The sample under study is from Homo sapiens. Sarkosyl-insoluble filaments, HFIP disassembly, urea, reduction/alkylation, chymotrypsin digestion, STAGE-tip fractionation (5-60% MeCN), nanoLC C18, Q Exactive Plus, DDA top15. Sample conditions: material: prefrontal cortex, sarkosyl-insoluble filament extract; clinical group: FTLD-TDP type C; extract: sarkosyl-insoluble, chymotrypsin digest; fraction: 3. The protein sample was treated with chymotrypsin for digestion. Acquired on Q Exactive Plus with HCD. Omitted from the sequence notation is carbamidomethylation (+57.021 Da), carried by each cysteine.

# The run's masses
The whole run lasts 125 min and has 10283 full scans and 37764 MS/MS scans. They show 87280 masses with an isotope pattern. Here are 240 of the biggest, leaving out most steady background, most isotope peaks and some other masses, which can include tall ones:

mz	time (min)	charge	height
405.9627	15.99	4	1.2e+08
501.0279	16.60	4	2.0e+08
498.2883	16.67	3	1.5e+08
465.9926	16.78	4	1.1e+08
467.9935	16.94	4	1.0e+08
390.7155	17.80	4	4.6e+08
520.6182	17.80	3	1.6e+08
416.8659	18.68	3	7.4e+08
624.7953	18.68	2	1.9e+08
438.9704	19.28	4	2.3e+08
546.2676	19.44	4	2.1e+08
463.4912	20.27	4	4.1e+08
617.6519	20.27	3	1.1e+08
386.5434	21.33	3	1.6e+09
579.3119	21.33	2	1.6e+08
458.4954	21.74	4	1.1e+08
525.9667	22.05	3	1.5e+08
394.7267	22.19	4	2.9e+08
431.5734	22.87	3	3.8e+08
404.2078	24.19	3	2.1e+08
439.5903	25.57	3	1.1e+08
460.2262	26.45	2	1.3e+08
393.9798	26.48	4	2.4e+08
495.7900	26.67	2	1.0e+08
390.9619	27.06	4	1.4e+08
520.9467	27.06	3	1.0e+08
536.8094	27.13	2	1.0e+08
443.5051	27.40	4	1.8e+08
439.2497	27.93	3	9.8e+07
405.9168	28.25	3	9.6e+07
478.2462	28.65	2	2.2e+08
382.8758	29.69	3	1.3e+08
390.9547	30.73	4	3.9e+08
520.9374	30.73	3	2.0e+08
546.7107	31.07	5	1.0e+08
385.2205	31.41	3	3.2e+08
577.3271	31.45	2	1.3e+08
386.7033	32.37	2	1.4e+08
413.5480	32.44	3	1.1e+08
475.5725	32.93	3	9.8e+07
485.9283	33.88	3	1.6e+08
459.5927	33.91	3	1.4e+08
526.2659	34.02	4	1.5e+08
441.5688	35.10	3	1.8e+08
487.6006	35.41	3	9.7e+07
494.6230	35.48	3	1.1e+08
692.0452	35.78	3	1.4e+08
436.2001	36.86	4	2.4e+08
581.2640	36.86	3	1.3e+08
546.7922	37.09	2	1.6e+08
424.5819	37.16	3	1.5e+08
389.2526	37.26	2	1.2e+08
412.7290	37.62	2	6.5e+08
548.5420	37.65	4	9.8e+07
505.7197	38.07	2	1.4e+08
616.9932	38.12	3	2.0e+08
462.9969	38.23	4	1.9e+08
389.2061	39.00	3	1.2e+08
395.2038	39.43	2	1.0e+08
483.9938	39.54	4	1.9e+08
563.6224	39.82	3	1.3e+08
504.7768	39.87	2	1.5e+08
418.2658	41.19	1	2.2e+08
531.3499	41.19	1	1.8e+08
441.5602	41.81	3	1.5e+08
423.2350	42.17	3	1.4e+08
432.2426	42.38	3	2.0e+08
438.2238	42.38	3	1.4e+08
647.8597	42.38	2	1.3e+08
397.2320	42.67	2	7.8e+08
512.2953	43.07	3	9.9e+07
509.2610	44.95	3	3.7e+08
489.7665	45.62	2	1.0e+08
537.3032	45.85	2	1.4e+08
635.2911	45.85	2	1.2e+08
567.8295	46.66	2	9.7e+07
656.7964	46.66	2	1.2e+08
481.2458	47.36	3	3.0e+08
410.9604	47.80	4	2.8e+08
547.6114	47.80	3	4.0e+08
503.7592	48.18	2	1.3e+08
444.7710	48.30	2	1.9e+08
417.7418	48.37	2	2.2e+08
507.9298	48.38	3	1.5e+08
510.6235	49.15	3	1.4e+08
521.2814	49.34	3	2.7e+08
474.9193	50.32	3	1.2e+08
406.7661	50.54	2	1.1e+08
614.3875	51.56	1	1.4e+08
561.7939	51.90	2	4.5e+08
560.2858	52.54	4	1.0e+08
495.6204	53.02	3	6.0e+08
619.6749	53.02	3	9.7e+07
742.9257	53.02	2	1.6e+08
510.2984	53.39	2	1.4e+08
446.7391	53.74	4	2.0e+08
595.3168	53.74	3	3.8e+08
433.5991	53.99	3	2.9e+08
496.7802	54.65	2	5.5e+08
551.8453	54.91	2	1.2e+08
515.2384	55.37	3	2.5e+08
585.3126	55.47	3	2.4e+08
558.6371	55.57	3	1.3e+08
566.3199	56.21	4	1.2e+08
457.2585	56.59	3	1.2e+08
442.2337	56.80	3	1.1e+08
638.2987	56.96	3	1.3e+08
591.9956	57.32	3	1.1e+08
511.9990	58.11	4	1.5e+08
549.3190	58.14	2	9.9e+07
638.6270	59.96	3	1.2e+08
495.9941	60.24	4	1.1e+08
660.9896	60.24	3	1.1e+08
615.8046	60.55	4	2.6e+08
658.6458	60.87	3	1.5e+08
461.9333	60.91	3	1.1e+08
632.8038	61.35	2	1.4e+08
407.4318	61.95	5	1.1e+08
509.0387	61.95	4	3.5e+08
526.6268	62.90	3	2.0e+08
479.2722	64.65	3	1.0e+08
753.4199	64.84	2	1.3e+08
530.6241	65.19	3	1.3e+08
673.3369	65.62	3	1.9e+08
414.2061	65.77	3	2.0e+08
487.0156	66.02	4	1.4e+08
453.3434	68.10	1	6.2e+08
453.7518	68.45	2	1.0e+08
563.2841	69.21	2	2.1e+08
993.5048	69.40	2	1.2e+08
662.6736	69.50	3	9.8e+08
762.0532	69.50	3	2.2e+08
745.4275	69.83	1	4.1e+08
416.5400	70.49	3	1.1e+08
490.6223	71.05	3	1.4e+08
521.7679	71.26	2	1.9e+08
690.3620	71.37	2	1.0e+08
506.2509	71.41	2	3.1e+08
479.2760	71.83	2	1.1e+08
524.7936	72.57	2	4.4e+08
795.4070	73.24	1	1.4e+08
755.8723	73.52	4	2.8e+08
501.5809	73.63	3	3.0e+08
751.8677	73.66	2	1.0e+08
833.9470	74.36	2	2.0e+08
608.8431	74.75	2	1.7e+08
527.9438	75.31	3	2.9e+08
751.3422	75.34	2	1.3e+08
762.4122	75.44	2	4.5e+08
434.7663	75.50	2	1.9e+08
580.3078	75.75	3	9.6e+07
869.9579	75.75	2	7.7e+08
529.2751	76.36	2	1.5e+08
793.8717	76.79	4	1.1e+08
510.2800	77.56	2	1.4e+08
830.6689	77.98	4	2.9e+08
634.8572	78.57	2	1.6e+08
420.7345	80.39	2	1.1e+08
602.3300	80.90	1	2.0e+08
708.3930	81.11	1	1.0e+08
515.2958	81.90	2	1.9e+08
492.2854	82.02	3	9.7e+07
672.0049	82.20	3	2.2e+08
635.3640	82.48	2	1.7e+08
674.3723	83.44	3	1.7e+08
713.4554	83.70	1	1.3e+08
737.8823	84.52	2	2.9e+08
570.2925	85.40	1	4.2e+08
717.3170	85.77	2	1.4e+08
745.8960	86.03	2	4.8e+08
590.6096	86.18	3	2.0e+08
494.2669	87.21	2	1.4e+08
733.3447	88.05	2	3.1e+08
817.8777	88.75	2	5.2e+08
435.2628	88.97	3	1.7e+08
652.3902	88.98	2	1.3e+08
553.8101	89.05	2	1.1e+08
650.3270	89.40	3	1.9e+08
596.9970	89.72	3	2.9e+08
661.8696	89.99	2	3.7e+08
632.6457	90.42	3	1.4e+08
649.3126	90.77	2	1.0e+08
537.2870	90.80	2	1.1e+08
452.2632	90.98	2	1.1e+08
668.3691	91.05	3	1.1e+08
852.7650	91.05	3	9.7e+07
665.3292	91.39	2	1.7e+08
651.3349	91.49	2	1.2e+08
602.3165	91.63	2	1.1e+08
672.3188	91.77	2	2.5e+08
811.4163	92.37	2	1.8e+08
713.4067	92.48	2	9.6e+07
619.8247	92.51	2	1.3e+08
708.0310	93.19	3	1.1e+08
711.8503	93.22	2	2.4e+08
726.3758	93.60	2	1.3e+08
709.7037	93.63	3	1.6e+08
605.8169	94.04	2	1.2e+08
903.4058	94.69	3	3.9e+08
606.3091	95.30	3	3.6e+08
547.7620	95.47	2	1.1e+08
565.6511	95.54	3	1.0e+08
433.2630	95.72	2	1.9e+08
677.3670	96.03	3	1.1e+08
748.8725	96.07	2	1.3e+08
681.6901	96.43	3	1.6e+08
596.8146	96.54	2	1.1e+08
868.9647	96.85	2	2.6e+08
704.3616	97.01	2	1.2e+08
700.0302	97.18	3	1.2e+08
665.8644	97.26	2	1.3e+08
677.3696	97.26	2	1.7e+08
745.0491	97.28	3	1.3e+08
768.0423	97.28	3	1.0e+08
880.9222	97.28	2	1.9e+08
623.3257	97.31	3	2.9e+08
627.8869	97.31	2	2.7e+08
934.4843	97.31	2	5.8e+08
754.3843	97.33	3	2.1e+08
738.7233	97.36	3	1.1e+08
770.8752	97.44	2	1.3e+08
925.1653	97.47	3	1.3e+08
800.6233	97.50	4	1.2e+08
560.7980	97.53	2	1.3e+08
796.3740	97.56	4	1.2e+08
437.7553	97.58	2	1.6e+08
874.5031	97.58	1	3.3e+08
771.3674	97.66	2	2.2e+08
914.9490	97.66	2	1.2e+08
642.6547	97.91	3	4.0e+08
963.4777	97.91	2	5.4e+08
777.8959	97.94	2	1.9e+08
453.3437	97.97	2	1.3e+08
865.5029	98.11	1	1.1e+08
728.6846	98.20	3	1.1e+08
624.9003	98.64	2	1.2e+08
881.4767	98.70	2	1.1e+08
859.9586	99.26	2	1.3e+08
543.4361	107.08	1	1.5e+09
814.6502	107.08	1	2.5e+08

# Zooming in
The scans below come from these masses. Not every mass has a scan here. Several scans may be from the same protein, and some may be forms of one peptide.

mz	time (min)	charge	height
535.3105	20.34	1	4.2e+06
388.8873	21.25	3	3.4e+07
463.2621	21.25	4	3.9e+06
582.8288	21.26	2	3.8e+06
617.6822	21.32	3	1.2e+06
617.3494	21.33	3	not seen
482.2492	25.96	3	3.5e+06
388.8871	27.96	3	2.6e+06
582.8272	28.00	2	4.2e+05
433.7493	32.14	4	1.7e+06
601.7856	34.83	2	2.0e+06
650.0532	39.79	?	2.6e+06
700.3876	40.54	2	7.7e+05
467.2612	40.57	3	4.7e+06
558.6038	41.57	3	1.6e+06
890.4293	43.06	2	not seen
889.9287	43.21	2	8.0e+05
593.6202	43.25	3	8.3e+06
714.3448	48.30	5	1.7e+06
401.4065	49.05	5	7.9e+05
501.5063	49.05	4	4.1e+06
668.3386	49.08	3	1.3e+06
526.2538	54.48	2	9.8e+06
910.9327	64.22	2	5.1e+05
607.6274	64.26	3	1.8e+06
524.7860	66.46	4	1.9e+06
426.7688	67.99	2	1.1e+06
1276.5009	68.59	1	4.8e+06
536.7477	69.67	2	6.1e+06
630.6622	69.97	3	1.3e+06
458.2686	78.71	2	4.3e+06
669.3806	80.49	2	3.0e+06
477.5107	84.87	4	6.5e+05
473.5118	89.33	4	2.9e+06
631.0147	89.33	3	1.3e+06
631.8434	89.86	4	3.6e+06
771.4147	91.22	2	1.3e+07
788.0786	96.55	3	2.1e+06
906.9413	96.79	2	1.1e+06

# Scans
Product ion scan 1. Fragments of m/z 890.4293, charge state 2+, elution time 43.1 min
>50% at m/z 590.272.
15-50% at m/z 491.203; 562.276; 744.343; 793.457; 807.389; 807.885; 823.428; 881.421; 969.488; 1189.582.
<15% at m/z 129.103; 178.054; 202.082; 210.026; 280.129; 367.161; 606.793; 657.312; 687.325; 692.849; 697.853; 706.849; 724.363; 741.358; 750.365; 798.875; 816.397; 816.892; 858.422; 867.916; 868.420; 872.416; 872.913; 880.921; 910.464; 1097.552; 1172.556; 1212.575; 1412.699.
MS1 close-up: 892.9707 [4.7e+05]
Possible peptides:
- SSCRVPGPKQDTVSNF selected as M+1, probability 99%
From: Carnitine O-acetyltransferase (CRAT, P43155)
Assigned peaks: y2 (280.13), y3 (367.16), y11 (1189.58), b4 (491.20), b5 (590.27), b6 (687.33), b7 (744.34), b9 (969.49), b10 (1097.55), b11 (1212.58), b11^2 (606.79), b12^2 (657.31), b13 (1412.70), b13^2 (706.85), b14^2 (750.37), b15^2 (807.39), y11-NH3 (1172.56), b13-H2O^2 (697.85), b14-H2O^2 (741.36), b15-NH3^2 (798.88), a5 (562.28), prec-H2O^2 (880.92), prec-NH3^2 (881.42), int. SN (202.08), b15^2 13C (807.89)

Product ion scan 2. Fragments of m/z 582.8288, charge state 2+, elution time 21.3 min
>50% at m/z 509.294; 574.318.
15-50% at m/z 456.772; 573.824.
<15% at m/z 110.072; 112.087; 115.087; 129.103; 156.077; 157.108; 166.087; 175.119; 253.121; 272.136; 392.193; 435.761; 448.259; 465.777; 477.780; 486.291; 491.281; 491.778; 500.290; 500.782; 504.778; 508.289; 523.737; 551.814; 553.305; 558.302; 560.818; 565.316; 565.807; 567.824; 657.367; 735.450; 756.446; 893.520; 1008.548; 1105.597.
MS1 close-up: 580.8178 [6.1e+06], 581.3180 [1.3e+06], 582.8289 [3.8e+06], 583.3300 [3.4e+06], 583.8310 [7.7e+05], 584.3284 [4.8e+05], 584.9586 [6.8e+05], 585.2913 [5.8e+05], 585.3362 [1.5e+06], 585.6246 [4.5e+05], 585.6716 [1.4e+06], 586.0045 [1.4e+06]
Possible peptides:
- RN[Deamidated]GTKVVRSF, probability 99%
From: Synapsin-2 (SYN2, Q92777)
Assigned peaks: y1 (166.09), y2 (253.12), y4 (508.29), y6 (735.45), y8 (893.52), y9 (1008.55), y9^2 (504.78), b2 (272.14), b5 (558.30), b6 (657.37), b7 (756.45), b8^2 (456.77), b9^2 (500.29), y3-NH3 (392.19), b8-NH3^2 (448.26), b9-H2O^2 (491.28), b9-NH3^2 (491.78), prec-H2O^2 (573.82), prec-NH3^2 (574.32), R-NH3 immonium (112.09)

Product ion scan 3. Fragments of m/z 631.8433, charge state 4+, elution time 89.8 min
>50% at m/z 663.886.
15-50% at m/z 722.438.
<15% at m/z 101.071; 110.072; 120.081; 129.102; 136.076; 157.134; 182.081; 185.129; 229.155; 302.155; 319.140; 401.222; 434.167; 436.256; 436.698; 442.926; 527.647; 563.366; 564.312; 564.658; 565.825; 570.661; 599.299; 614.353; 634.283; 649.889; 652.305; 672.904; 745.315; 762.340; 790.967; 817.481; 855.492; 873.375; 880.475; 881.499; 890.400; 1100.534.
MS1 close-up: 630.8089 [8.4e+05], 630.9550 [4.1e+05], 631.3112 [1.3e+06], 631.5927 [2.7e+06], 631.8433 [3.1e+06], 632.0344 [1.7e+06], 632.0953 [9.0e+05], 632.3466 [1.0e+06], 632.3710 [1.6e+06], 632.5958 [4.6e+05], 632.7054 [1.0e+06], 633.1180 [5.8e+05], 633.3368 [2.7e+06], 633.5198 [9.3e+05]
Possible peptides:
- KAHQDALPRLPVPPLQQSLDHY selected as M+1, probability 99%
From: Carnitine O-acetyltransferase (CRAT, P43155)
Assigned peaks: y1 (182.08), y2 (319.14), y3 (434.17), y5 (634.28), y6 (762.34), y7 (890.40), y9 (1100.53), y10^2 (599.30), y15^2 (880.48), b10^2 (565.83), b11^2 (614.35), b12^2 (663.89), b12^3 (442.93), b15^2 (817.48), y6-NH3 (745.32), y7-NH3 (873.38), y7-H2O^2 (436.70), int. AL-CO (157.13), int. AL (185.13), int. PPLQ (436.26), int. PRLPV (563.37), int. PPLQQ (564.31), Q immonium (101.07), H immonium (110.07), Y immonium (136.08)

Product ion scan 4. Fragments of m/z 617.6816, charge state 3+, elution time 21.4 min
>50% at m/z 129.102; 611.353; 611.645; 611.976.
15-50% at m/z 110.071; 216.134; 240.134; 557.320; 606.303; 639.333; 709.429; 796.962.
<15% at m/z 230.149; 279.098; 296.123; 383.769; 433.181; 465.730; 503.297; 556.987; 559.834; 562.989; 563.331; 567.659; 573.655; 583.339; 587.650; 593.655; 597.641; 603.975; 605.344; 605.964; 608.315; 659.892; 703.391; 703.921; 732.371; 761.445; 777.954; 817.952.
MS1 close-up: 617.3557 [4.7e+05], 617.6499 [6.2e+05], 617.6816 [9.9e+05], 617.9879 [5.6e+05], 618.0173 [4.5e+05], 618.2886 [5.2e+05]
Possible peptides:
- SKTKKPPTHITVVHNY selected as M+1, probability 99%
From: Carnitine O-acetyltransferase (CRAT, P43155)
Assigned peaks: y2 (296.12), y3 (433.18), y6 (732.37), y11^2 (639.33), y12^2 (703.39), y14^2 (817.95), b2 (216.13), b9^2 (503.30), b10^2 (559.83), b12^2 (659.89), b13^2 (709.43), b14^2 (777.95), y2-NH3 (279.10), H immonium (110.07)

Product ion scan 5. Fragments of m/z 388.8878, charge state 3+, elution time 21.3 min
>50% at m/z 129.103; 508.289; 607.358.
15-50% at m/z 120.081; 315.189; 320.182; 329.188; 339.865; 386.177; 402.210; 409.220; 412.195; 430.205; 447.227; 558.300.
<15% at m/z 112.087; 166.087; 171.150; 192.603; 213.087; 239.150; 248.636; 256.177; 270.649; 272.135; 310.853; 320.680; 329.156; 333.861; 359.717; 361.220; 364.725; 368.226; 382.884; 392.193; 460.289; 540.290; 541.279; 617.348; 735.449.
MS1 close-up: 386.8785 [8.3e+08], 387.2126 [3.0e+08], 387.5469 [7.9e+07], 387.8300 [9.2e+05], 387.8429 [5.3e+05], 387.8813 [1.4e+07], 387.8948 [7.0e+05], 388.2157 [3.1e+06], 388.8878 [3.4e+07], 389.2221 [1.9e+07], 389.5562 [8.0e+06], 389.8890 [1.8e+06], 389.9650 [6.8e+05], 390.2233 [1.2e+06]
Same neutral mass as scan 2, in a different charge state and at about the same time. Shared peaks include scan 2's b2, b5, y1, y4 and y6.
Possible peptides:
- RN[Deamidated]GTKVVRSF, probability 99%
From: Synapsin-2 (SYN2, Q92777)
Assigned peaks: y1 (166.09), y3 (409.22), y4 (508.29), y5 (607.36), y6 (735.45), y6^2 (368.23), b2 (272.14), b3 (329.16), b4 (430.21), b5 (558.30), b6^2 (329.19), y3-NH3 (392.19), y6-NH3^2 (359.72), b4-H2O (412.20), b5-H2O (540.29), b5-NH3 (541.28), b5-H2O^2 (270.65), b6-H2O^2 (320.18), a4 (402.21), prec-H2O^3 (382.88), int. VR (256.18), R-NH3 immonium (112.09), F immonium (120.08)

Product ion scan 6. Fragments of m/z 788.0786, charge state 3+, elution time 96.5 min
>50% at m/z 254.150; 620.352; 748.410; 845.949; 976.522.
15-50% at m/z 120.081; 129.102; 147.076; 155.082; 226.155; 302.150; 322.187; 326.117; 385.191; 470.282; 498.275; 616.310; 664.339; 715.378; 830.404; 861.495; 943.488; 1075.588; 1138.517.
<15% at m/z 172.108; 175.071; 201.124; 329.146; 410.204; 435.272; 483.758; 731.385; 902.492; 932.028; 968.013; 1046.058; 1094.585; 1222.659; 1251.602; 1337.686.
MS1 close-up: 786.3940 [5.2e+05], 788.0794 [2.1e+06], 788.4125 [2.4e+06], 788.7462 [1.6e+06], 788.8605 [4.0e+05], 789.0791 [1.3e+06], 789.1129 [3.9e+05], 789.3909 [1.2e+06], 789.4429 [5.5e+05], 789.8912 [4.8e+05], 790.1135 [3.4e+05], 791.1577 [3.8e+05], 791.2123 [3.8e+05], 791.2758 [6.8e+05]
Possible peptides:
- SSPGVMLPKQDFVDLQGQLRF, probability 99%
From: Carnitine O-acetyltransferase (CRAT, P43155)
Assigned peaks: y2 (322.19), y3 (435.27), y5 (620.35), y6 (748.41), y7 (861.50), y8 (976.52), y9 (1075.59), y10 (1222.66), y11 (1337.69), y14^2 (845.95), y15^2 (902.49), y16^2 (968.01), y18^2 (1046.06), y19^2 (1094.59), b2 (175.07), b4 (329.15), y6-NH3 (731.39), b5-H2O (410.20), a2 (147.08), int. PG (155.08), int. PK (226.16), int. PGV (254.15), int. PGVM (385.19), int. MLPK (470.28), int. PGVML (498.28), int. PKQDF (616.31), int. PKQDFV (715.38), F immonium (120.08)

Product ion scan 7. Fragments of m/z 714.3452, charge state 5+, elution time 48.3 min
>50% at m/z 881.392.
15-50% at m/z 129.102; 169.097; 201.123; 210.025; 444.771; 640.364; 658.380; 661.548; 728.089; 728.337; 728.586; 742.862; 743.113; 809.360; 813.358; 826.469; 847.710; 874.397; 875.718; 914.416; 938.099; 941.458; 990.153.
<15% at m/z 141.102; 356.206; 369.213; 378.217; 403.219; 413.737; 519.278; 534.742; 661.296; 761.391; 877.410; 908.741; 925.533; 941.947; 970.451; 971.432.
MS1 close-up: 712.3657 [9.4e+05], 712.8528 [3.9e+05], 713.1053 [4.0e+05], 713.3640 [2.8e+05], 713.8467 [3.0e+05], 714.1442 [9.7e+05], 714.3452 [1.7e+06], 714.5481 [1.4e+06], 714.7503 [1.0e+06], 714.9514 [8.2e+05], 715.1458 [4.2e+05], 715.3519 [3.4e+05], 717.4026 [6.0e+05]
Possible peptides:
- LSKDLTPAVTDNDEADKKAGQATEGHCPRQQW selected as M+1, probability 90%
From: Selenocysteine-specific elongation factor (EEFSEC, P57772)
Assigned peaks: y6 (874.40), y8^2 (534.74), y14^2 (813.36), y15^2 (877.41), y16^2 (941.46), y21^3 (809.36), y22^3 (847.71), y23^3 (881.39), y24^3 (914.42), y25^3 (938.10), y26^3 (970.45), b2 (201.12), b6 (658.38), b7^2 (378.22), b8 (826.47), b8^2 (413.74), b9 (925.53), b6-H2O (640.36), b7-H2O^2 (369.21), int. PA-CO (141.10), int. PA (169.10)

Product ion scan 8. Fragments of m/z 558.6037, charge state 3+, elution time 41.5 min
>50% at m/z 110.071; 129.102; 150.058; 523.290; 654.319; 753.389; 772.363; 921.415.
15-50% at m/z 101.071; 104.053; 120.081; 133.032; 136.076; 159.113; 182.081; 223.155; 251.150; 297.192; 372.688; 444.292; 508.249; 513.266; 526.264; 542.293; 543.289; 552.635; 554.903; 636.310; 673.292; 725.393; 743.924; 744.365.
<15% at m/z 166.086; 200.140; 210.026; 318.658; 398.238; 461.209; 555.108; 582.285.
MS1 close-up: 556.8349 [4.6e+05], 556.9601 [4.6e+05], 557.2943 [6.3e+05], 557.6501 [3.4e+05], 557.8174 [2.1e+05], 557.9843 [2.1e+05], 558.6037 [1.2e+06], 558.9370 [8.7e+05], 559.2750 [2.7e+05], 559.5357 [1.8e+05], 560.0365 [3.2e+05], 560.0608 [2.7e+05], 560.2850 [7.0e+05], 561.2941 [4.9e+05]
Possible peptides:
- HLSTSQVPAKTDCVM, probability 90%
From: Carnitine O-acetyltransferase (CRAT, P43155)
Assigned peaks: y1 (150.06), y8 (921.42), y8^2 (461.21), b2 (251.15), b5 (526.26), b6 (654.32), b7 (753.39), b5-H2O (508.25), b6-H2O (636.31), b6-H2O^2 (318.66), a2 (223.16), a7 (725.39), int. AK (200.14), int. PAK (297.19), int. PAKT (398.24), int. PAKTD (513.27), int. PAKTDC (673.29), Q immonium (101.07), M immonium (104.05), H immonium (110.07)

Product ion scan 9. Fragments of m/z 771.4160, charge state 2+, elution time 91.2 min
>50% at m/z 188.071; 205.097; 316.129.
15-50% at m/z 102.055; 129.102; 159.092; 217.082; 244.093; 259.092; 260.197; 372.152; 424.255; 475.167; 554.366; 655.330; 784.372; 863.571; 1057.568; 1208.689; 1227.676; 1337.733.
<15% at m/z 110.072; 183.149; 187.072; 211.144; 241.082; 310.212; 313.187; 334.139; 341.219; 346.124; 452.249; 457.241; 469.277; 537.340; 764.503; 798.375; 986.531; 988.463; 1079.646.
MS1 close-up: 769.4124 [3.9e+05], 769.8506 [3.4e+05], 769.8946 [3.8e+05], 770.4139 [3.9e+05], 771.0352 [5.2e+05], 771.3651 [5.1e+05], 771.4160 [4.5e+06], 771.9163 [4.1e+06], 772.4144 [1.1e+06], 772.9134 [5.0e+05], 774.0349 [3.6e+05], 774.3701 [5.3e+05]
Possible peptides:
- LKALQPIVSEEEW, probability 98%
From: Carnitine O-acetyltransferase (CRAT, P43155)
Assigned peaks: y1 (205.10), y2 (334.14), y8 (988.46), b5 (554.37), b7 (764.50), b8 (863.57), b10 (1079.65), b11 (1208.69), b12 (1337.73), y2-H2O (316.13), b5-NH3 (537.34), int. PIV (310.21), int. ALQ (313.19), int. SEE (346.12), int. SEEE (475.17), int. PIVSEE (655.33), E immonium (102.06), W immonium (159.09)

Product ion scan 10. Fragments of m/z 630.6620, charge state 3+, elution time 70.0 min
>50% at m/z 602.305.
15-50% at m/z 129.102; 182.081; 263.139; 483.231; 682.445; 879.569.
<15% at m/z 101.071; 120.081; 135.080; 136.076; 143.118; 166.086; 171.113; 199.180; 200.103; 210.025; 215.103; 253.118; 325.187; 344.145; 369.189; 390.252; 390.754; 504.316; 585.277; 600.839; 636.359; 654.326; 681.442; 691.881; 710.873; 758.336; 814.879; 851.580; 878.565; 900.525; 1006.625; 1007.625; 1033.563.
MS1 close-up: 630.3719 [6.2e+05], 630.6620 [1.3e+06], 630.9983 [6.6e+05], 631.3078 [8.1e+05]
Possible peptides:
- VDEFQASGGVGERLQKGL, probability 90%
From: Carnitine O-acetyltransferase (CRAT, P43155)
Assigned peaks: y8 (900.53), y12^2 (600.84), y13^2 (636.36), b2 (215.10), b3 (344.15), y2-H2O (171.11), Q immonium (101.07), F immonium (120.08)

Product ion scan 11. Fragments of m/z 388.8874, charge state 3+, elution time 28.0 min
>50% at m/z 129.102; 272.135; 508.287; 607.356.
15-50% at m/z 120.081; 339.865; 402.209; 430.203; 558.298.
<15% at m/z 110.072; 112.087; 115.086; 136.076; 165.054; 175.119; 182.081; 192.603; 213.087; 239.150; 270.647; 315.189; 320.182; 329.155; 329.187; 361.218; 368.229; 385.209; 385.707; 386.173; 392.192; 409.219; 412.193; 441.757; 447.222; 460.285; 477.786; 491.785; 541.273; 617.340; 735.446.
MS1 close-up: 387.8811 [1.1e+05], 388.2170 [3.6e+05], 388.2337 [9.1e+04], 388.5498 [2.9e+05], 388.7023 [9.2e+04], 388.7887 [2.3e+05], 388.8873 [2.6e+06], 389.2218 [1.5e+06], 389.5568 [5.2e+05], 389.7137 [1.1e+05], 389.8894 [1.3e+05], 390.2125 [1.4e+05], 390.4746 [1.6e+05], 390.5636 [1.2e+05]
The same precursor as scan 5, but 7 min later. Recurring here: scan 5's b4, b5, b6^2, y3, y4, y5, y6 and y6^2.
Possible peptides:
- RN[Deamidated]GTKVVRSF, probability 98%
From: Synapsin-2 (SYN2, Q92777)
Assigned peaks: y3 (409.22), y4 (508.29), y5 (607.36), y6 (735.45), y6^2 (368.23), b2 (272.14), b3 (329.16), b4 (430.20), b5 (558.30), b6^2 (329.19), y3-NH3 (392.19), b4-H2O (412.19), b5-NH3 (541.27), b5-H2O^2 (270.65), b6-H2O^2 (320.18), a4 (402.21), R-NH3 immonium (112.09), F immonium (120.08)

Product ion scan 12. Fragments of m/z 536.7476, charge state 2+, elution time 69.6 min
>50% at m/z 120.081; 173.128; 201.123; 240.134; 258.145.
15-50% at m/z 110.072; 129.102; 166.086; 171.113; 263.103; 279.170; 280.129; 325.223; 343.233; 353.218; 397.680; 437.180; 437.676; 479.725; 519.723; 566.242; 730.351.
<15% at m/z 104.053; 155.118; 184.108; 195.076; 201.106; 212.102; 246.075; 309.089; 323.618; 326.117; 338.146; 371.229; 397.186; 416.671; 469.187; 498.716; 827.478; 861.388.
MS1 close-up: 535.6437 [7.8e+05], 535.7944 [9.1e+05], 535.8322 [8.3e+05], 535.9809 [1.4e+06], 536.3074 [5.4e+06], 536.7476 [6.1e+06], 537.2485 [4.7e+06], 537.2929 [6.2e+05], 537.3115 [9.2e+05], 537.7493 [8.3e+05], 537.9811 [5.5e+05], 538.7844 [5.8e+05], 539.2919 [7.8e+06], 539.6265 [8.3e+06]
Possible peptides:
- NPMEAHINF, probability 99%
From: Carnitine O-acetyltransferase (CRAT, P43155)
Assigned peaks: y1 (166.09), y2 (280.13), y6 (730.35), y7 (861.39), y8^2 (479.73), b2 (212.10), b7^2 (397.19), y2-NH3 (263.10), b2-NH3 (195.08), b3-NH3 (326.12), a2 (184.11), int. EAH (338.15), int. MEAH (469.19), int. PMEAH (566.24), M immonium (104.05), H immonium (110.07), F immonium (120.08)

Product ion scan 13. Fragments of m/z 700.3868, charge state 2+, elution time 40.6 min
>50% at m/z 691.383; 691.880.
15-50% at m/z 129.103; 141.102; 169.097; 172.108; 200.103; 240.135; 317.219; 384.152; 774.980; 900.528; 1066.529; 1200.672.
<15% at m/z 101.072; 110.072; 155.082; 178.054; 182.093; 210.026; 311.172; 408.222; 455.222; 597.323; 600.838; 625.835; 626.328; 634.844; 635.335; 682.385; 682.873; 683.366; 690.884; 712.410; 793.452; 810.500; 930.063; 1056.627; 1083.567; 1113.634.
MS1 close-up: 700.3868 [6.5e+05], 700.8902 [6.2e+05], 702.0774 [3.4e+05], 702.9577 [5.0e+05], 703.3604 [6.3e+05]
Possible peptides:
- QASGGVGERLQKGL, probability 90%
From: Carnitine O-acetyltransferase (CRAT, P43155)
Assigned peaks: y3 (317.22), y8 (900.53), y10 (1056.63), y11 (1113.63), y12 (1200.67), y12^2 (600.84), b2 (200.10), b11 (1083.57), b13^2 (634.84), b2-H2O (182.09), b5-NH3 (384.15), b11-NH3 (1066.53), b12-H2O^2 (597.32), b13-H2O^2 (625.84), b13-NH3^2 (626.33), a1 (101.07), a2 (172.11), prec-H2O^2 (691.38), prec-NH3^2 (691.88)

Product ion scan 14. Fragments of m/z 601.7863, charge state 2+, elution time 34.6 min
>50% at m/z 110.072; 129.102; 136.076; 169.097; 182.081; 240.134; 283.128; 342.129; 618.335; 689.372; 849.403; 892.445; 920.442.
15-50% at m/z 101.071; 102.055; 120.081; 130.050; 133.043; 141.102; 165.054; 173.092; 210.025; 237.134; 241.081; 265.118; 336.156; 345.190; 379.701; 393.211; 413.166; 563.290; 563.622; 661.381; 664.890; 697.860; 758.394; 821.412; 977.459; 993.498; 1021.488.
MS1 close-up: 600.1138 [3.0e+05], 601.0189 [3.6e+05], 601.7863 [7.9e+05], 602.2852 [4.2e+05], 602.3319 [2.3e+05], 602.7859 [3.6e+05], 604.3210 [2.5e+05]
Possible peptides:
- RIYGQACATY, probability 99%
From: Carnitine O-acetyltransferase (CRAT, P43155)
Assigned peaks: y1 (182.08), y2 (283.13), b5 (618.34), b6 (689.37), b6^2 (345.19), b7 (849.40), b8 (920.44), b9 (1021.49), y2-H2O (265.12), y3-H2O (336.16), a6 (661.38), a7 (821.41), a8 (892.45), a9 (993.50), Q immonium (101.07), C(cam) immonium (133.04), Y immonium (136.08)

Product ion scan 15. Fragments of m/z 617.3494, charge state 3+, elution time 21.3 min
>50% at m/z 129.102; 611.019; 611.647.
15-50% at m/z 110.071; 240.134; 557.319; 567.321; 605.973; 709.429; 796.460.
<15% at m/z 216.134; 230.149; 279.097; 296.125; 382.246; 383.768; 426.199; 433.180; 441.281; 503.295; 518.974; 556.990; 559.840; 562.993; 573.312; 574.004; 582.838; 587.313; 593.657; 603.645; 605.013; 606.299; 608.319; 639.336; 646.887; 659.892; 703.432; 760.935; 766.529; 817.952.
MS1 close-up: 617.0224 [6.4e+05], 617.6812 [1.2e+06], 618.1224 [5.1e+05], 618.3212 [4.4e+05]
Possible peptides:
- SKTKKPPTHITVVHNY, probability 90%
From: Carnitine O-acetyltransferase (CRAT, P43155)
Assigned peaks: y2 (296.13), y3 (433.18), y11^2 (639.34), y14^2 (817.95), b2 (216.13), b9^2 (503.30), b10^2 (559.84), b12^2 (659.89), b13^2 (709.43), y2-NH3 (279.10), H immonium (110.07)

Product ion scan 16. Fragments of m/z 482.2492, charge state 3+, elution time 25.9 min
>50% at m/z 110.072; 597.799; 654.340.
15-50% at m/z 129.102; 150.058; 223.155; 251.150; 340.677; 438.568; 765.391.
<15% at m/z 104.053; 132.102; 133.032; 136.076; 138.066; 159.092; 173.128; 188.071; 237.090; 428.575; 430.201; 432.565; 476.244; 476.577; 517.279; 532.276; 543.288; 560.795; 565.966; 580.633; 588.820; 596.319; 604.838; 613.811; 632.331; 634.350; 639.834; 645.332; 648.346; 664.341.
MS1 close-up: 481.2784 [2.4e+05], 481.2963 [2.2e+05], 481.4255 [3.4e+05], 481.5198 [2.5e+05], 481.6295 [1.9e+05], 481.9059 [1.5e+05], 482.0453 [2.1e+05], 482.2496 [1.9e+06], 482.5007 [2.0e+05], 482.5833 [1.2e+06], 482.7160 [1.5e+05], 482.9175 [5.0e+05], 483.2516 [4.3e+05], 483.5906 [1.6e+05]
Possible peptides:
- HLGRTDTIRSASM, probability 99%
From: Carnitine O-acetyltransferase (CRAT, P43155)
Assigned peaks: y1 (150.06), y2 (237.09), y6 (664.34), y7 (765.39), y11^2 (597.80), y12^2 (654.34), b2 (251.15), b6^2 (340.68), b12^2 (648.35), y12-H2O^2 (645.33), b9-NH3^2 (517.28), b10-NH3^2 (560.80), b11-NH3^2 (596.32), b12-NH3^2 (639.83), a2 (223.16), prec-H2O^3 (476.24), prec-NH3^3 (476.58), int. GRTD (430.20), M immonium (104.05), H immonium (110.07)

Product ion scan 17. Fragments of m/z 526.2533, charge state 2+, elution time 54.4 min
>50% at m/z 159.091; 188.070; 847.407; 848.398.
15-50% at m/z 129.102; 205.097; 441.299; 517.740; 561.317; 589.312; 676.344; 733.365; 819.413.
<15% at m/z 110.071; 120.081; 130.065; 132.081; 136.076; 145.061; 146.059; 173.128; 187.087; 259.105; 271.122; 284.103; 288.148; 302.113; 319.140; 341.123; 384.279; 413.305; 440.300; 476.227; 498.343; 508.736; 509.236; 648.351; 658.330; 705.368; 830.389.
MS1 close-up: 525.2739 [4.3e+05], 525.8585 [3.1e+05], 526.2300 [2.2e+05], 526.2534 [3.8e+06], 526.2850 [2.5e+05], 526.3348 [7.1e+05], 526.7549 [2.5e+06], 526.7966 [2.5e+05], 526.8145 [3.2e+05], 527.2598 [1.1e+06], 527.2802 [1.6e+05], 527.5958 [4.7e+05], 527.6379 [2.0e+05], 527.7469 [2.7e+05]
Possible peptides:
- MRTSISGNW, probability 99%
From: Synapsin-2 (SYN2, Q92777) (or a close relative)
Assigned peaks: y1 (205.10), y2 (319.14), b2 (288.15), b4 (476.23), b5 (589.31), b6 (676.34), b7 (733.37), b8 (847.41), y1-H2O (187.09), y2-NH3 (302.11), b2-NH3 (271.12), b6-H2O (658.33), b8-NH3 (830.39), a5 (561.32), a6 (648.35), a7 (705.37), a8 (819.41), prec-NH3^2 (517.74), int. SG (145.06), int. SGN (259.11), W immonium (159.09)

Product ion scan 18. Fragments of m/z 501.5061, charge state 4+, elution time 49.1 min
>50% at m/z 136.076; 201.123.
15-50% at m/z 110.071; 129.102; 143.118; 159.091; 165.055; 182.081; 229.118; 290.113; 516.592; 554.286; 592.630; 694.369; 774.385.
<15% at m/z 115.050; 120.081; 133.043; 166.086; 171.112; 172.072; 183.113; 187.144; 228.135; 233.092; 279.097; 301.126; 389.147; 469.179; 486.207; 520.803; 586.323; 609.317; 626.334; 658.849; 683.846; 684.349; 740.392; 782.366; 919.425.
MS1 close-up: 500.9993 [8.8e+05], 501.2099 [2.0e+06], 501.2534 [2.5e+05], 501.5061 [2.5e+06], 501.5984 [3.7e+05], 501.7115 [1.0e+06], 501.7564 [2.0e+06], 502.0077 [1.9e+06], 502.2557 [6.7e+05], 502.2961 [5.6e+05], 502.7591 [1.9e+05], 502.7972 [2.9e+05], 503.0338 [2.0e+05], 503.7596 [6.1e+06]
Possible peptides:
- GGLDICAVKAVHGKDGKDY, probability 99%
From: Synapsin-2 (SYN2, Q92777)
Assigned peaks: y1 (182.08), y7 (782.37), y8 (919.43), y11^2 (609.32), y12^2 (658.85), y13^2 (694.37), y14^2 (774.39), y14^3 (516.59), y15^3 (554.29), y16^3 (592.63), b2 (115.05), b3 (228.14), y2-H2O (279.10), int. GL-CO (143.12), int. GL (171.11), int. LD-CO (201.12), int. LD (229.12), int. DIC (389.15), H immonium (110.07), C(cam) immonium (133.04), Y immonium (136.08)

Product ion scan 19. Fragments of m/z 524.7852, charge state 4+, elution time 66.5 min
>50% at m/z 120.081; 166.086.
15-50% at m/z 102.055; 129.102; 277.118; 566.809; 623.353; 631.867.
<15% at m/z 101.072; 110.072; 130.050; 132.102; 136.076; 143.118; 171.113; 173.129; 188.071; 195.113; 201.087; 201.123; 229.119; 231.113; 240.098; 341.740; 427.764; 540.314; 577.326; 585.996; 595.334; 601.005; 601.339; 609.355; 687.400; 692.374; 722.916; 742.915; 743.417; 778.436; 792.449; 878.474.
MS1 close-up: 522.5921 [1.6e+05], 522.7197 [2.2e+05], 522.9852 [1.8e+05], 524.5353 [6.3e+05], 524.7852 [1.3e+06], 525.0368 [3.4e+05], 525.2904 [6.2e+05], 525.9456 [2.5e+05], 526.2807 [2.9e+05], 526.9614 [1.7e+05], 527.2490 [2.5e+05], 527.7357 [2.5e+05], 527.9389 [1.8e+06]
Possible peptides:
- RGKKVLGDYDIKVEQAEF selected as M+1, probability 90%
From: Synapsin-2 (SYN2, Q92777)
Assigned peaks: y1 (166.09), b6^2 (341.74), b8^2 (427.76), b10^2 (566.81), b11^2 (623.35), b12^2 (687.40), b15^3 (577.33), b16^3 (601.01), y2-H2O (277.12), b14-H2O^2 (792.45), int. LG-CO (143.12), int. LG (171.11), int. AE (201.09), int. DI-CO (201.12), int. DI (229.12), Q immonium (101.07), E immonium (102.06), F immonium (120.08), Y immonium (136.08), b16^3 13C (601.34)

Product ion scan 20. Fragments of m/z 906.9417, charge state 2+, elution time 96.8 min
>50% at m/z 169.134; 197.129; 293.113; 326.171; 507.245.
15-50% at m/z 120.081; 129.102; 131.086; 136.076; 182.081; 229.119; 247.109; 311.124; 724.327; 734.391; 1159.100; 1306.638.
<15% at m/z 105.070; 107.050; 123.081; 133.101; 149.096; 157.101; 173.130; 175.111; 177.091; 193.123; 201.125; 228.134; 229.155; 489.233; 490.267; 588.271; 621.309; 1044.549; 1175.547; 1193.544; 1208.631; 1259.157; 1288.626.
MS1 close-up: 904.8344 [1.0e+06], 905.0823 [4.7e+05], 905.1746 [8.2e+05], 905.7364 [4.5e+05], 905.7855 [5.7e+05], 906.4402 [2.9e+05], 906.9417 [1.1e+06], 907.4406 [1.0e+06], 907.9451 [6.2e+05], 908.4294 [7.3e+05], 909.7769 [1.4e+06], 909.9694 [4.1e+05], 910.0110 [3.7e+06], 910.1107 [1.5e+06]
Possible peptides:
- DFKVMIDNETLPVEY, probability 99%
From: Carnitine O-acetyltransferase (CRAT, P43155)
Assigned peaks: y1 (182.08), y2 (311.12), y4 (507.25), b4 (490.27), b5 (621.31), b6 (734.39), b10 (1193.54), b11 (1306.64), y2-H2O (293.11), y4-H2O (489.23), b10-H2O (1175.55), b10-H2O^2 (588.27), b11-H2O (1288.63), int. PV-CO (169.13), int. PV (197.13), int. ID-CO (201.13), int. ID (229.12), int. PVE (326.17), F immonium (120.08), Y immonium (136.08)

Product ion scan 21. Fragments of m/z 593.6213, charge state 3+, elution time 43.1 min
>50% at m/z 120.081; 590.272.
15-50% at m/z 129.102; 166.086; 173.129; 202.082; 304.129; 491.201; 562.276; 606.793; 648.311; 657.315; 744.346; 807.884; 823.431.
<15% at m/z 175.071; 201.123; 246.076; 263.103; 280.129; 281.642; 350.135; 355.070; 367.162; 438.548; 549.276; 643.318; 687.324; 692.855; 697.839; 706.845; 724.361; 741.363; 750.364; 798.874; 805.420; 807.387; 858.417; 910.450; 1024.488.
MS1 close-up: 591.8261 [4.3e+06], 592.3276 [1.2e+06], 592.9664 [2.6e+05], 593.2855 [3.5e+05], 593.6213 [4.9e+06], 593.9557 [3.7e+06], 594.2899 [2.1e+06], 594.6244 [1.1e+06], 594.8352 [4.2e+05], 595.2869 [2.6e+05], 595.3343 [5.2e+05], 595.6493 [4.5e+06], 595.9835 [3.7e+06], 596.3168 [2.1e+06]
Possible peptides:
- SSCRVPGPKQDTVSNF, probability 99%
From: Carnitine O-acetyltransferase (CRAT, P43155)
Assigned peaks: y1 (166.09), y2 (280.13), y3 (367.16), b2 (175.07), b4 (491.20), b5 (590.27), b6 (687.32), b7 (744.35), b10^2 (549.28), b11^2 (606.79), b12^2 (657.32), b13^2 (706.85), b14^2 (750.36), b15^2 (807.39), y2-NH3 (263.10), y3-NH3 (350.14), b12-H2O^2 (648.31), b13-H2O^2 (697.84), b14-H2O^2 (741.36), b15-NH3^2 (798.87), a5 (562.28), int. TV-CO (173.13), int. TV (201.12), int. SN (202.08), F immonium (120.08)

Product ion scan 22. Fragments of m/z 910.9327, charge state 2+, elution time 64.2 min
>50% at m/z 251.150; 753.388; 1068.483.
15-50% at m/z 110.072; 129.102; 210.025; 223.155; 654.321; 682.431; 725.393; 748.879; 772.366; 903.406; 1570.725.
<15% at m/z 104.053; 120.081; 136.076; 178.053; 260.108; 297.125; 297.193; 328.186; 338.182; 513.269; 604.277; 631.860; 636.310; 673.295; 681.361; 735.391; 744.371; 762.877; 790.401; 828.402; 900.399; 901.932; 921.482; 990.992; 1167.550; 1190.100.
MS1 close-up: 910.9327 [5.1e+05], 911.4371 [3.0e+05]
Against scan 8, the neutral mass is about 147.06 Da heavier. The peaks in common include scan 8's b2, b6 and b7. Moved by the same mass: that scan's y1 to 297.13 (y2 here), y8 to 1068.48 (y9 here).
Possible peptides:
- HLSTSQVPAKTDCVMF, probability 90%
From: Carnitine O-acetyltransferase (CRAT, P43155)
Assigned peaks: y2 (297.13), y7 (900.40), y9 (1068.48), y10 (1167.55), y14 (1570.73), b2 (251.15), b3 (338.18), b6 (654.32), b7 (753.39), b9 (921.48), b14^2 (762.88), b15^2 (828.40), b6-H2O (636.31), a2 (223.16), a7 (725.39), prec-H2O^2 (901.93), int. CV (260.11), int. PAK (297.19), int. PAKTD (513.27), int. PAKTDC (673.30), M immonium (104.05), H immonium (110.07), F immonium (120.08)

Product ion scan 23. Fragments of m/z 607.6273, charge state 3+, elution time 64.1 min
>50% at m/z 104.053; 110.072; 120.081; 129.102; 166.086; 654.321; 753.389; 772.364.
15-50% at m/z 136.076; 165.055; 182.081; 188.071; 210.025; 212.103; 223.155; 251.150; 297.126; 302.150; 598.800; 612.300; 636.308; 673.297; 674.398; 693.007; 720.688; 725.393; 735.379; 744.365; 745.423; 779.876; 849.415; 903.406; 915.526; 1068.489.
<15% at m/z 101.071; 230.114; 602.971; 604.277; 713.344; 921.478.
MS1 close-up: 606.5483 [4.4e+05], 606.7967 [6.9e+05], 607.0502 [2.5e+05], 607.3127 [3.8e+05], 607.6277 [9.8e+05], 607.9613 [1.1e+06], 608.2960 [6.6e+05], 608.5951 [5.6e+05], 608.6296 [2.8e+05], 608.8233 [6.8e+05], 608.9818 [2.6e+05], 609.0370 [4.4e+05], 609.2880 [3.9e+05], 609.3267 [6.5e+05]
Same neutral mass as scan 22, at another charge and at about the same time. The peaks in common include scan 22's b2, b6, b7, b9, y2 and y9.
Possible peptides:
- HLSTSQVPAKTDCVMF, probability 90%
From: Carnitine O-acetyltransferase (CRAT, P43155)
Assigned peaks: y1 (166.09), y2 (297.13), y9 (1068.49), b2 (251.15), b6 (654.32), b7 (753.39), b9 (921.48), b13^2 (713.34), b6-H2O (636.31), b7-H2O (735.38), a2 (223.16), a7 (725.39), int. PAKTDC (673.30), Q immonium (101.07), M immonium (104.05), H immonium (110.07), F immonium (120.08)

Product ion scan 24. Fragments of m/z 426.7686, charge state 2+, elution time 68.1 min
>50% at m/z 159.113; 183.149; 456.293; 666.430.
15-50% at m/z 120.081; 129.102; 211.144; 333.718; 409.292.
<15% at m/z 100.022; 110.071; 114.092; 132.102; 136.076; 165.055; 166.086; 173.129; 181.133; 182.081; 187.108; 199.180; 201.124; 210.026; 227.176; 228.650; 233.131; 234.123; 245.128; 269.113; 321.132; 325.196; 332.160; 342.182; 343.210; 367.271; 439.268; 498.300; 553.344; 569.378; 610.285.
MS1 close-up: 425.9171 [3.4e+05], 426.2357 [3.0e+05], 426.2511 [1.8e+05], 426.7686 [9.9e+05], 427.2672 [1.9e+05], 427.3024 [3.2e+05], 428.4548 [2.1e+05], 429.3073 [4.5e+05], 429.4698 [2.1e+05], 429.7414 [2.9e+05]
Possible peptides:
- SVPLPARL, probability 98%
From: Selenocysteine-specific elongation factor (EEFSEC, P57772)
Assigned peaks: y1 (132.10), y4 (456.29), y4^2 (228.65), y5 (569.38), y6 (666.43), y6^2 (333.72), b2 (187.11), y1-H2O (114.09), y4-NH3 (439.27), a2 (159.11), int. PL-CO (183.15), int. PL (211.14), int. PAR (325.20)

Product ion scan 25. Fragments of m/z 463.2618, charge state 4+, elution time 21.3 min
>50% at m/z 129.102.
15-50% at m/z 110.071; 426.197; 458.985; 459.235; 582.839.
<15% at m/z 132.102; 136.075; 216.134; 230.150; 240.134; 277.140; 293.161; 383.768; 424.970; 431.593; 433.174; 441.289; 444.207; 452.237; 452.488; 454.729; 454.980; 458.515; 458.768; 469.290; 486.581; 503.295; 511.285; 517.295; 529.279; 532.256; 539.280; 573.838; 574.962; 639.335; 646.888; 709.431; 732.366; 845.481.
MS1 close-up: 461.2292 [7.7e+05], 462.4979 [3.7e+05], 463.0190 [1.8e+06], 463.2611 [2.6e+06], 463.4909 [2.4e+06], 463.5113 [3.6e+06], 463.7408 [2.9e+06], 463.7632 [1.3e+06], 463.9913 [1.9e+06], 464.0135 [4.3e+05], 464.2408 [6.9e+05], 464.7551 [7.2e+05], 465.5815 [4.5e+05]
Same neutral mass as scan 15, at another charge and at about the same time. The peaks in common include that scan's b2, b9^2, b13^2 and y11^2.
Possible peptides:
- SKTKKPPTHITVVHNY, probability 90%
From: Carnitine O-acetyltransferase (CRAT, P43155)
Assigned peaks: y4 (532.26), y6 (732.37), y11^2 (639.34), b2 (216.13), b9^2 (503.30), b13^2 (709.43), H immonium (110.07), Y immonium (136.08)

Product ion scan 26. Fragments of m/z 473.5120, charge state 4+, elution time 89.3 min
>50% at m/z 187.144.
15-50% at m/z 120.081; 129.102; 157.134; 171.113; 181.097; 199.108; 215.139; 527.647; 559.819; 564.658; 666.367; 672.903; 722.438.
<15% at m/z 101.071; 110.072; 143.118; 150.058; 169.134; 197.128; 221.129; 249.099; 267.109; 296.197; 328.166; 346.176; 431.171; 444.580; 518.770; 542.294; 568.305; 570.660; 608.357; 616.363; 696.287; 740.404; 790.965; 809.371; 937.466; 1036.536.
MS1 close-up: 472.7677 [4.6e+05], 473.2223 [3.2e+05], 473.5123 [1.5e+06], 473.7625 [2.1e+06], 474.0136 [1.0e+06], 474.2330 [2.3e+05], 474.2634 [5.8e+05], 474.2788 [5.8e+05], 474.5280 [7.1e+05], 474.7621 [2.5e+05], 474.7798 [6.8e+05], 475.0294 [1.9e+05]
Possible peptides:
- TLPTFPVVVKIGHAHSGM, probability 99%
From: Synapsin-2 (SYN2, Q92777)
Assigned peaks: y1 (150.06), y4 (431.17), y7 (696.29), y8 (809.37), y9 (937.47), y10 (1036.54), y10^2 (518.77), y11^2 (568.31), y13^2 (666.37), y13^3 (444.58), b2 (215.14), b2-H2O (197.13), b5-H2O (542.29), a2 (187.14), int. IG-CO (143.12), int. IG (171.11), int. PT-H2O (181.10), int. PT (199.11), int. PVV (296.20), int. PTF-H2O (328.17), int. PTF (346.18), H immonium (110.07), F immonium (120.08)

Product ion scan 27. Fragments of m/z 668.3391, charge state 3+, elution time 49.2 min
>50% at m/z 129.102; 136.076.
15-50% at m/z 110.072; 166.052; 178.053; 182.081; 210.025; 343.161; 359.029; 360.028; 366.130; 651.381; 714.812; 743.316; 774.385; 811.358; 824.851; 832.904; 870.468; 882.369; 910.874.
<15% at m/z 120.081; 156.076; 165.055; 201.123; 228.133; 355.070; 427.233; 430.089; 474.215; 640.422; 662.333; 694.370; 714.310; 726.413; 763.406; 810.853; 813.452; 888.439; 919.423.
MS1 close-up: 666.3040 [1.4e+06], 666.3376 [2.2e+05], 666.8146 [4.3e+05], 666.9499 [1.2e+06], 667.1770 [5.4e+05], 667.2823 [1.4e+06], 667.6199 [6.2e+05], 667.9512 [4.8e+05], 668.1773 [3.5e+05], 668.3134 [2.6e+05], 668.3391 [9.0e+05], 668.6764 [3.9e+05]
Same neutral mass as scan 18, at another charge and at about the same time. Shared peaks include that scan's b3, y1, y8, y13^2 and y14^2.
Possible peptides:
- GGLDICAVKAVHGKDGKDY, probability 90%
From: Synapsin-2 (SYN2, Q92777)
Assigned peaks: y1 (182.08), y8 (919.42), y13^2 (694.37), y14^2 (774.39), y16^2 (888.44), b3 (228.13), b4 (343.16), prec-H2O^3 (662.33), H immonium (110.07), Y immonium (136.08)

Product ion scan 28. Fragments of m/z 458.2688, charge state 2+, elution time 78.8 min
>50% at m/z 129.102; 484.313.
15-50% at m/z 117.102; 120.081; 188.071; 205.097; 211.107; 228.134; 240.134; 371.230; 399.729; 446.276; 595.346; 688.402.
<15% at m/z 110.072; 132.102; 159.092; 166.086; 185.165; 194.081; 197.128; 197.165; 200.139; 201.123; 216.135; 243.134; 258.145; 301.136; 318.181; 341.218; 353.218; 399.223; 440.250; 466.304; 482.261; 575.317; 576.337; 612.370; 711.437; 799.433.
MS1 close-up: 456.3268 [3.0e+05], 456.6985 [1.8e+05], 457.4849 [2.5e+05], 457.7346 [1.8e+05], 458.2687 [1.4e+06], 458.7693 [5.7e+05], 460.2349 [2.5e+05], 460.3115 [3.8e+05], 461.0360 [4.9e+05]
Possible peptides:
- VQLEKIW, probability 99%
From: Carnitine O-acetyltransferase (CRAT, P43155)
Assigned peaks: y1 (205.10), y2 (318.18), y3 (446.28), y4 (575.32), y5 (688.40), b2 (228.13), b3 (341.22), b6 (711.44), y6-NH3 (799.43), y6-H2O^2 (399.73), b2-NH3 (211.11), a2 (200.14), int. LEK-H2O (353.22), int. LEK (371.23), int. LEKI (484.31), W immonium (159.09)

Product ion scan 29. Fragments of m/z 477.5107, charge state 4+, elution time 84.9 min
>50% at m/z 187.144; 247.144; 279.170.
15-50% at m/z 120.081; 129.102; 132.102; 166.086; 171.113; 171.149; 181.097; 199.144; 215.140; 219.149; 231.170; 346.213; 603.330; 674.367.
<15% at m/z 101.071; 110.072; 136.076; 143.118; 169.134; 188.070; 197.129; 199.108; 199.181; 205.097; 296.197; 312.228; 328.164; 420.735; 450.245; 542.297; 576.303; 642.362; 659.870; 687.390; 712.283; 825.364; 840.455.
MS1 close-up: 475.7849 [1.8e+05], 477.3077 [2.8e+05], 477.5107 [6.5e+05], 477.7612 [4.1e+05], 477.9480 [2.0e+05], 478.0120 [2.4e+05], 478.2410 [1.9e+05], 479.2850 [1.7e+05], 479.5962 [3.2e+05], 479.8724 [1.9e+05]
Relative to scan 26, this peptide measures about 15.99 Da heavier. Recurring here: scan 26's b2. Shifted by that mass, divided by the ion's charge: scan 26's y7 to 712.28, y8 to 825.36, y11^2 to 576.30, y13^2 to 674.37.
Possible peptides:
- TLPTFPVVVKIGHAHSGM[Oxidation], probability 80%
From: Synapsin-2 (SYN2, Q92777), if the peptide is right
Assigned peaks: y7 (712.28), y8 (825.36), y11^2 (576.30), y13^2 (674.37), b2 (215.14), y13-CH4SO^2 (642.36), b2-H2O (197.13), b5-H2O (542.30), a2 (187.14), int. PVV (296.20), H immonium (110.07), F immonium (120.08)

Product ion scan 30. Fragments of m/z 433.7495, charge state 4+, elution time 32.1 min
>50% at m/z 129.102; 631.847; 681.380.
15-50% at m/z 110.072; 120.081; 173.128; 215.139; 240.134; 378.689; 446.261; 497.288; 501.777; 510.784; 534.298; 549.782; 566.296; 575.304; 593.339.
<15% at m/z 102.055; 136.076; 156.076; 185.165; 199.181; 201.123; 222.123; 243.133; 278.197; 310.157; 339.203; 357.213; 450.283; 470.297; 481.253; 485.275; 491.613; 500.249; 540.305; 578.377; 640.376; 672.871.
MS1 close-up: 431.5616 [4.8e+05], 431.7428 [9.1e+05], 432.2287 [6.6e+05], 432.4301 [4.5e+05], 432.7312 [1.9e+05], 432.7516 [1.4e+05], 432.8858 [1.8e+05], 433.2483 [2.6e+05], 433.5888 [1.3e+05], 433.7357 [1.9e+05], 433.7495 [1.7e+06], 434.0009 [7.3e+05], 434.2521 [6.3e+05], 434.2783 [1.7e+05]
Possible peptides:
- LEKVLEENAQKKRF, probability 99%
From: Vam6/Vps39-like protein (VPS39, Q96JC1)
Assigned peaks: y3 (450.28), y4 (578.38), y7^2 (446.26), y8^2 (510.78), y9^2 (575.30), y10^2 (631.85), y11^2 (681.38), y12^3 (497.29), y13^3 (540.31), b2 (243.13), b4 (470.30), y8-H2O^2 (501.78), y9-H2O^2 (566.30), y11-NH3^2 (672.87), a2 (215.14), int. EKV-H2O (339.20), int. EKV (357.21), E immonium (102.06), F immonium (120.08)

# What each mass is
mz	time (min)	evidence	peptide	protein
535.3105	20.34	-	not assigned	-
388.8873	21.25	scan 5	RN[Deamidated]GTKVVRSF	SYN2
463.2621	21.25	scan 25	SKTKKPPTHITVVHNY	CRAT
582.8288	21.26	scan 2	RN[Deamidated]GTKVVRSF	SYN2
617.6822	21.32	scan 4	SKTKKPPTHITVVHNY selected as M+1	CRAT
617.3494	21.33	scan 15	SKTKKPPTHITVVHNY	CRAT
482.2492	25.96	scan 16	HLGRTDTIRSASM	CRAT
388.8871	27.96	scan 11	RN[Deamidated]GTKVVRSF	SYN2
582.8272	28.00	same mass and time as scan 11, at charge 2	RN[Deamidated]GTKVVRSF	SYN2
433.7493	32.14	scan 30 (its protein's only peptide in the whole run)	LEKVLEENAQKKRF	VPS39 (rests on one peptide)
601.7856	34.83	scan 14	RIYGQACATY	CRAT
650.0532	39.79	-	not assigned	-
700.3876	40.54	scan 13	QASGGVGERLQKGL	CRAT
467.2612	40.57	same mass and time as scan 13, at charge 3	QASGGVGERLQKGL	CRAT
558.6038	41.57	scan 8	HLSTSQVPAKTDCVM	CRAT
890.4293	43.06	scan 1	SSCRVPGPKQDTVSNF selected as M+1	CRAT
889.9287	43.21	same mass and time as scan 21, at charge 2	SSCRVPGPKQDTVSNF	CRAT
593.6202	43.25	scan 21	SSCRVPGPKQDTVSNF	CRAT
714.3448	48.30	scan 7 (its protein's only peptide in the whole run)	LSKDLTPAVTDNDEADKKAGQATEGHCPRQQW selected as M+1	EEFSEC (rests on one peptide)
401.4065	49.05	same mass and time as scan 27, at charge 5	GGLDICAVKAVHGKDGKDY	SYN2
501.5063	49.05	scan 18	GGLDICAVKAVHGKDGKDY	SYN2
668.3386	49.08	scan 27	GGLDICAVKAVHGKDGKDY	SYN2
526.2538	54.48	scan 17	MRTSISGNW	SYN2 (or a close relative)
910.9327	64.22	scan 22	HLSTSQVPAKTDCVMF	CRAT
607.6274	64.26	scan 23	HLSTSQVPAKTDCVMF	CRAT
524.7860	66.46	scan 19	RGKKVLGDYDIKVEQAEF selected as M+1	SYN2
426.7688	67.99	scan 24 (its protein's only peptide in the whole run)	SVPLPARL	EEFSEC (rests on one peptide)
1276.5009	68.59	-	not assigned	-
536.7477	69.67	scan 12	NPMEAHINF	CRAT
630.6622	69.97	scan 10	VDEFQASGGVGERLQKGL	CRAT
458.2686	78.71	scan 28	VQLEKIW	CRAT
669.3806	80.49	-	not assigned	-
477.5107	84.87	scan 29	TLPTFPVVVKIGHAHSGM[Oxidation] (uncertain)	SYN2, if the peptide is right
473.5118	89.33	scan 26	TLPTFPVVVKIGHAHSGM	SYN2
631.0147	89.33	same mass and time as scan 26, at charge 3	TLPTFPVVVKIGHAHSGM	SYN2
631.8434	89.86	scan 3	KAHQDALPRLPVPPLQQSLDHY selected as M+1	CRAT
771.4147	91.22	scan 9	LKALQPIVSEEEW	CRAT
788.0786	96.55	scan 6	SSPGVMLPKQDFVDLQGQLRF	CRAT
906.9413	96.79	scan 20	DFKVMIDNETLPVEY	CRAT

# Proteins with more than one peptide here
- Scans 1, 3, 4, 6, 8, 9, 10, 12, 13, 14, 15, 16, 20, 21, 22, 23, 25 and 28: 14 peptides of Carnitine O-acetyltransferase (CRAT, P43155). These scans cover residues 29-63, 70-87, 118-138, 148-162, 178-209, 231-237, 443-452, 461-473, 550-565 and 579-587 of its 626 residues.
- Scans 2, 5, 11, 17, 18, 19, 26 and 27: 5 peptides of Synapsin-2 (SYN2, Q92777). These scans cover residues 131-148, 169-178, 260-277, 327-335 and 365-383 of its 582 residues. 1 of the peptides could also come from a close relative. Scan 29 may belong here too.
- Scans 7 and 24: 2 peptides of Selenocysteine-specific elongation factor (EEFSEC, P57772). These scans cover residues 57-64 and 380-411 of its 596 residues.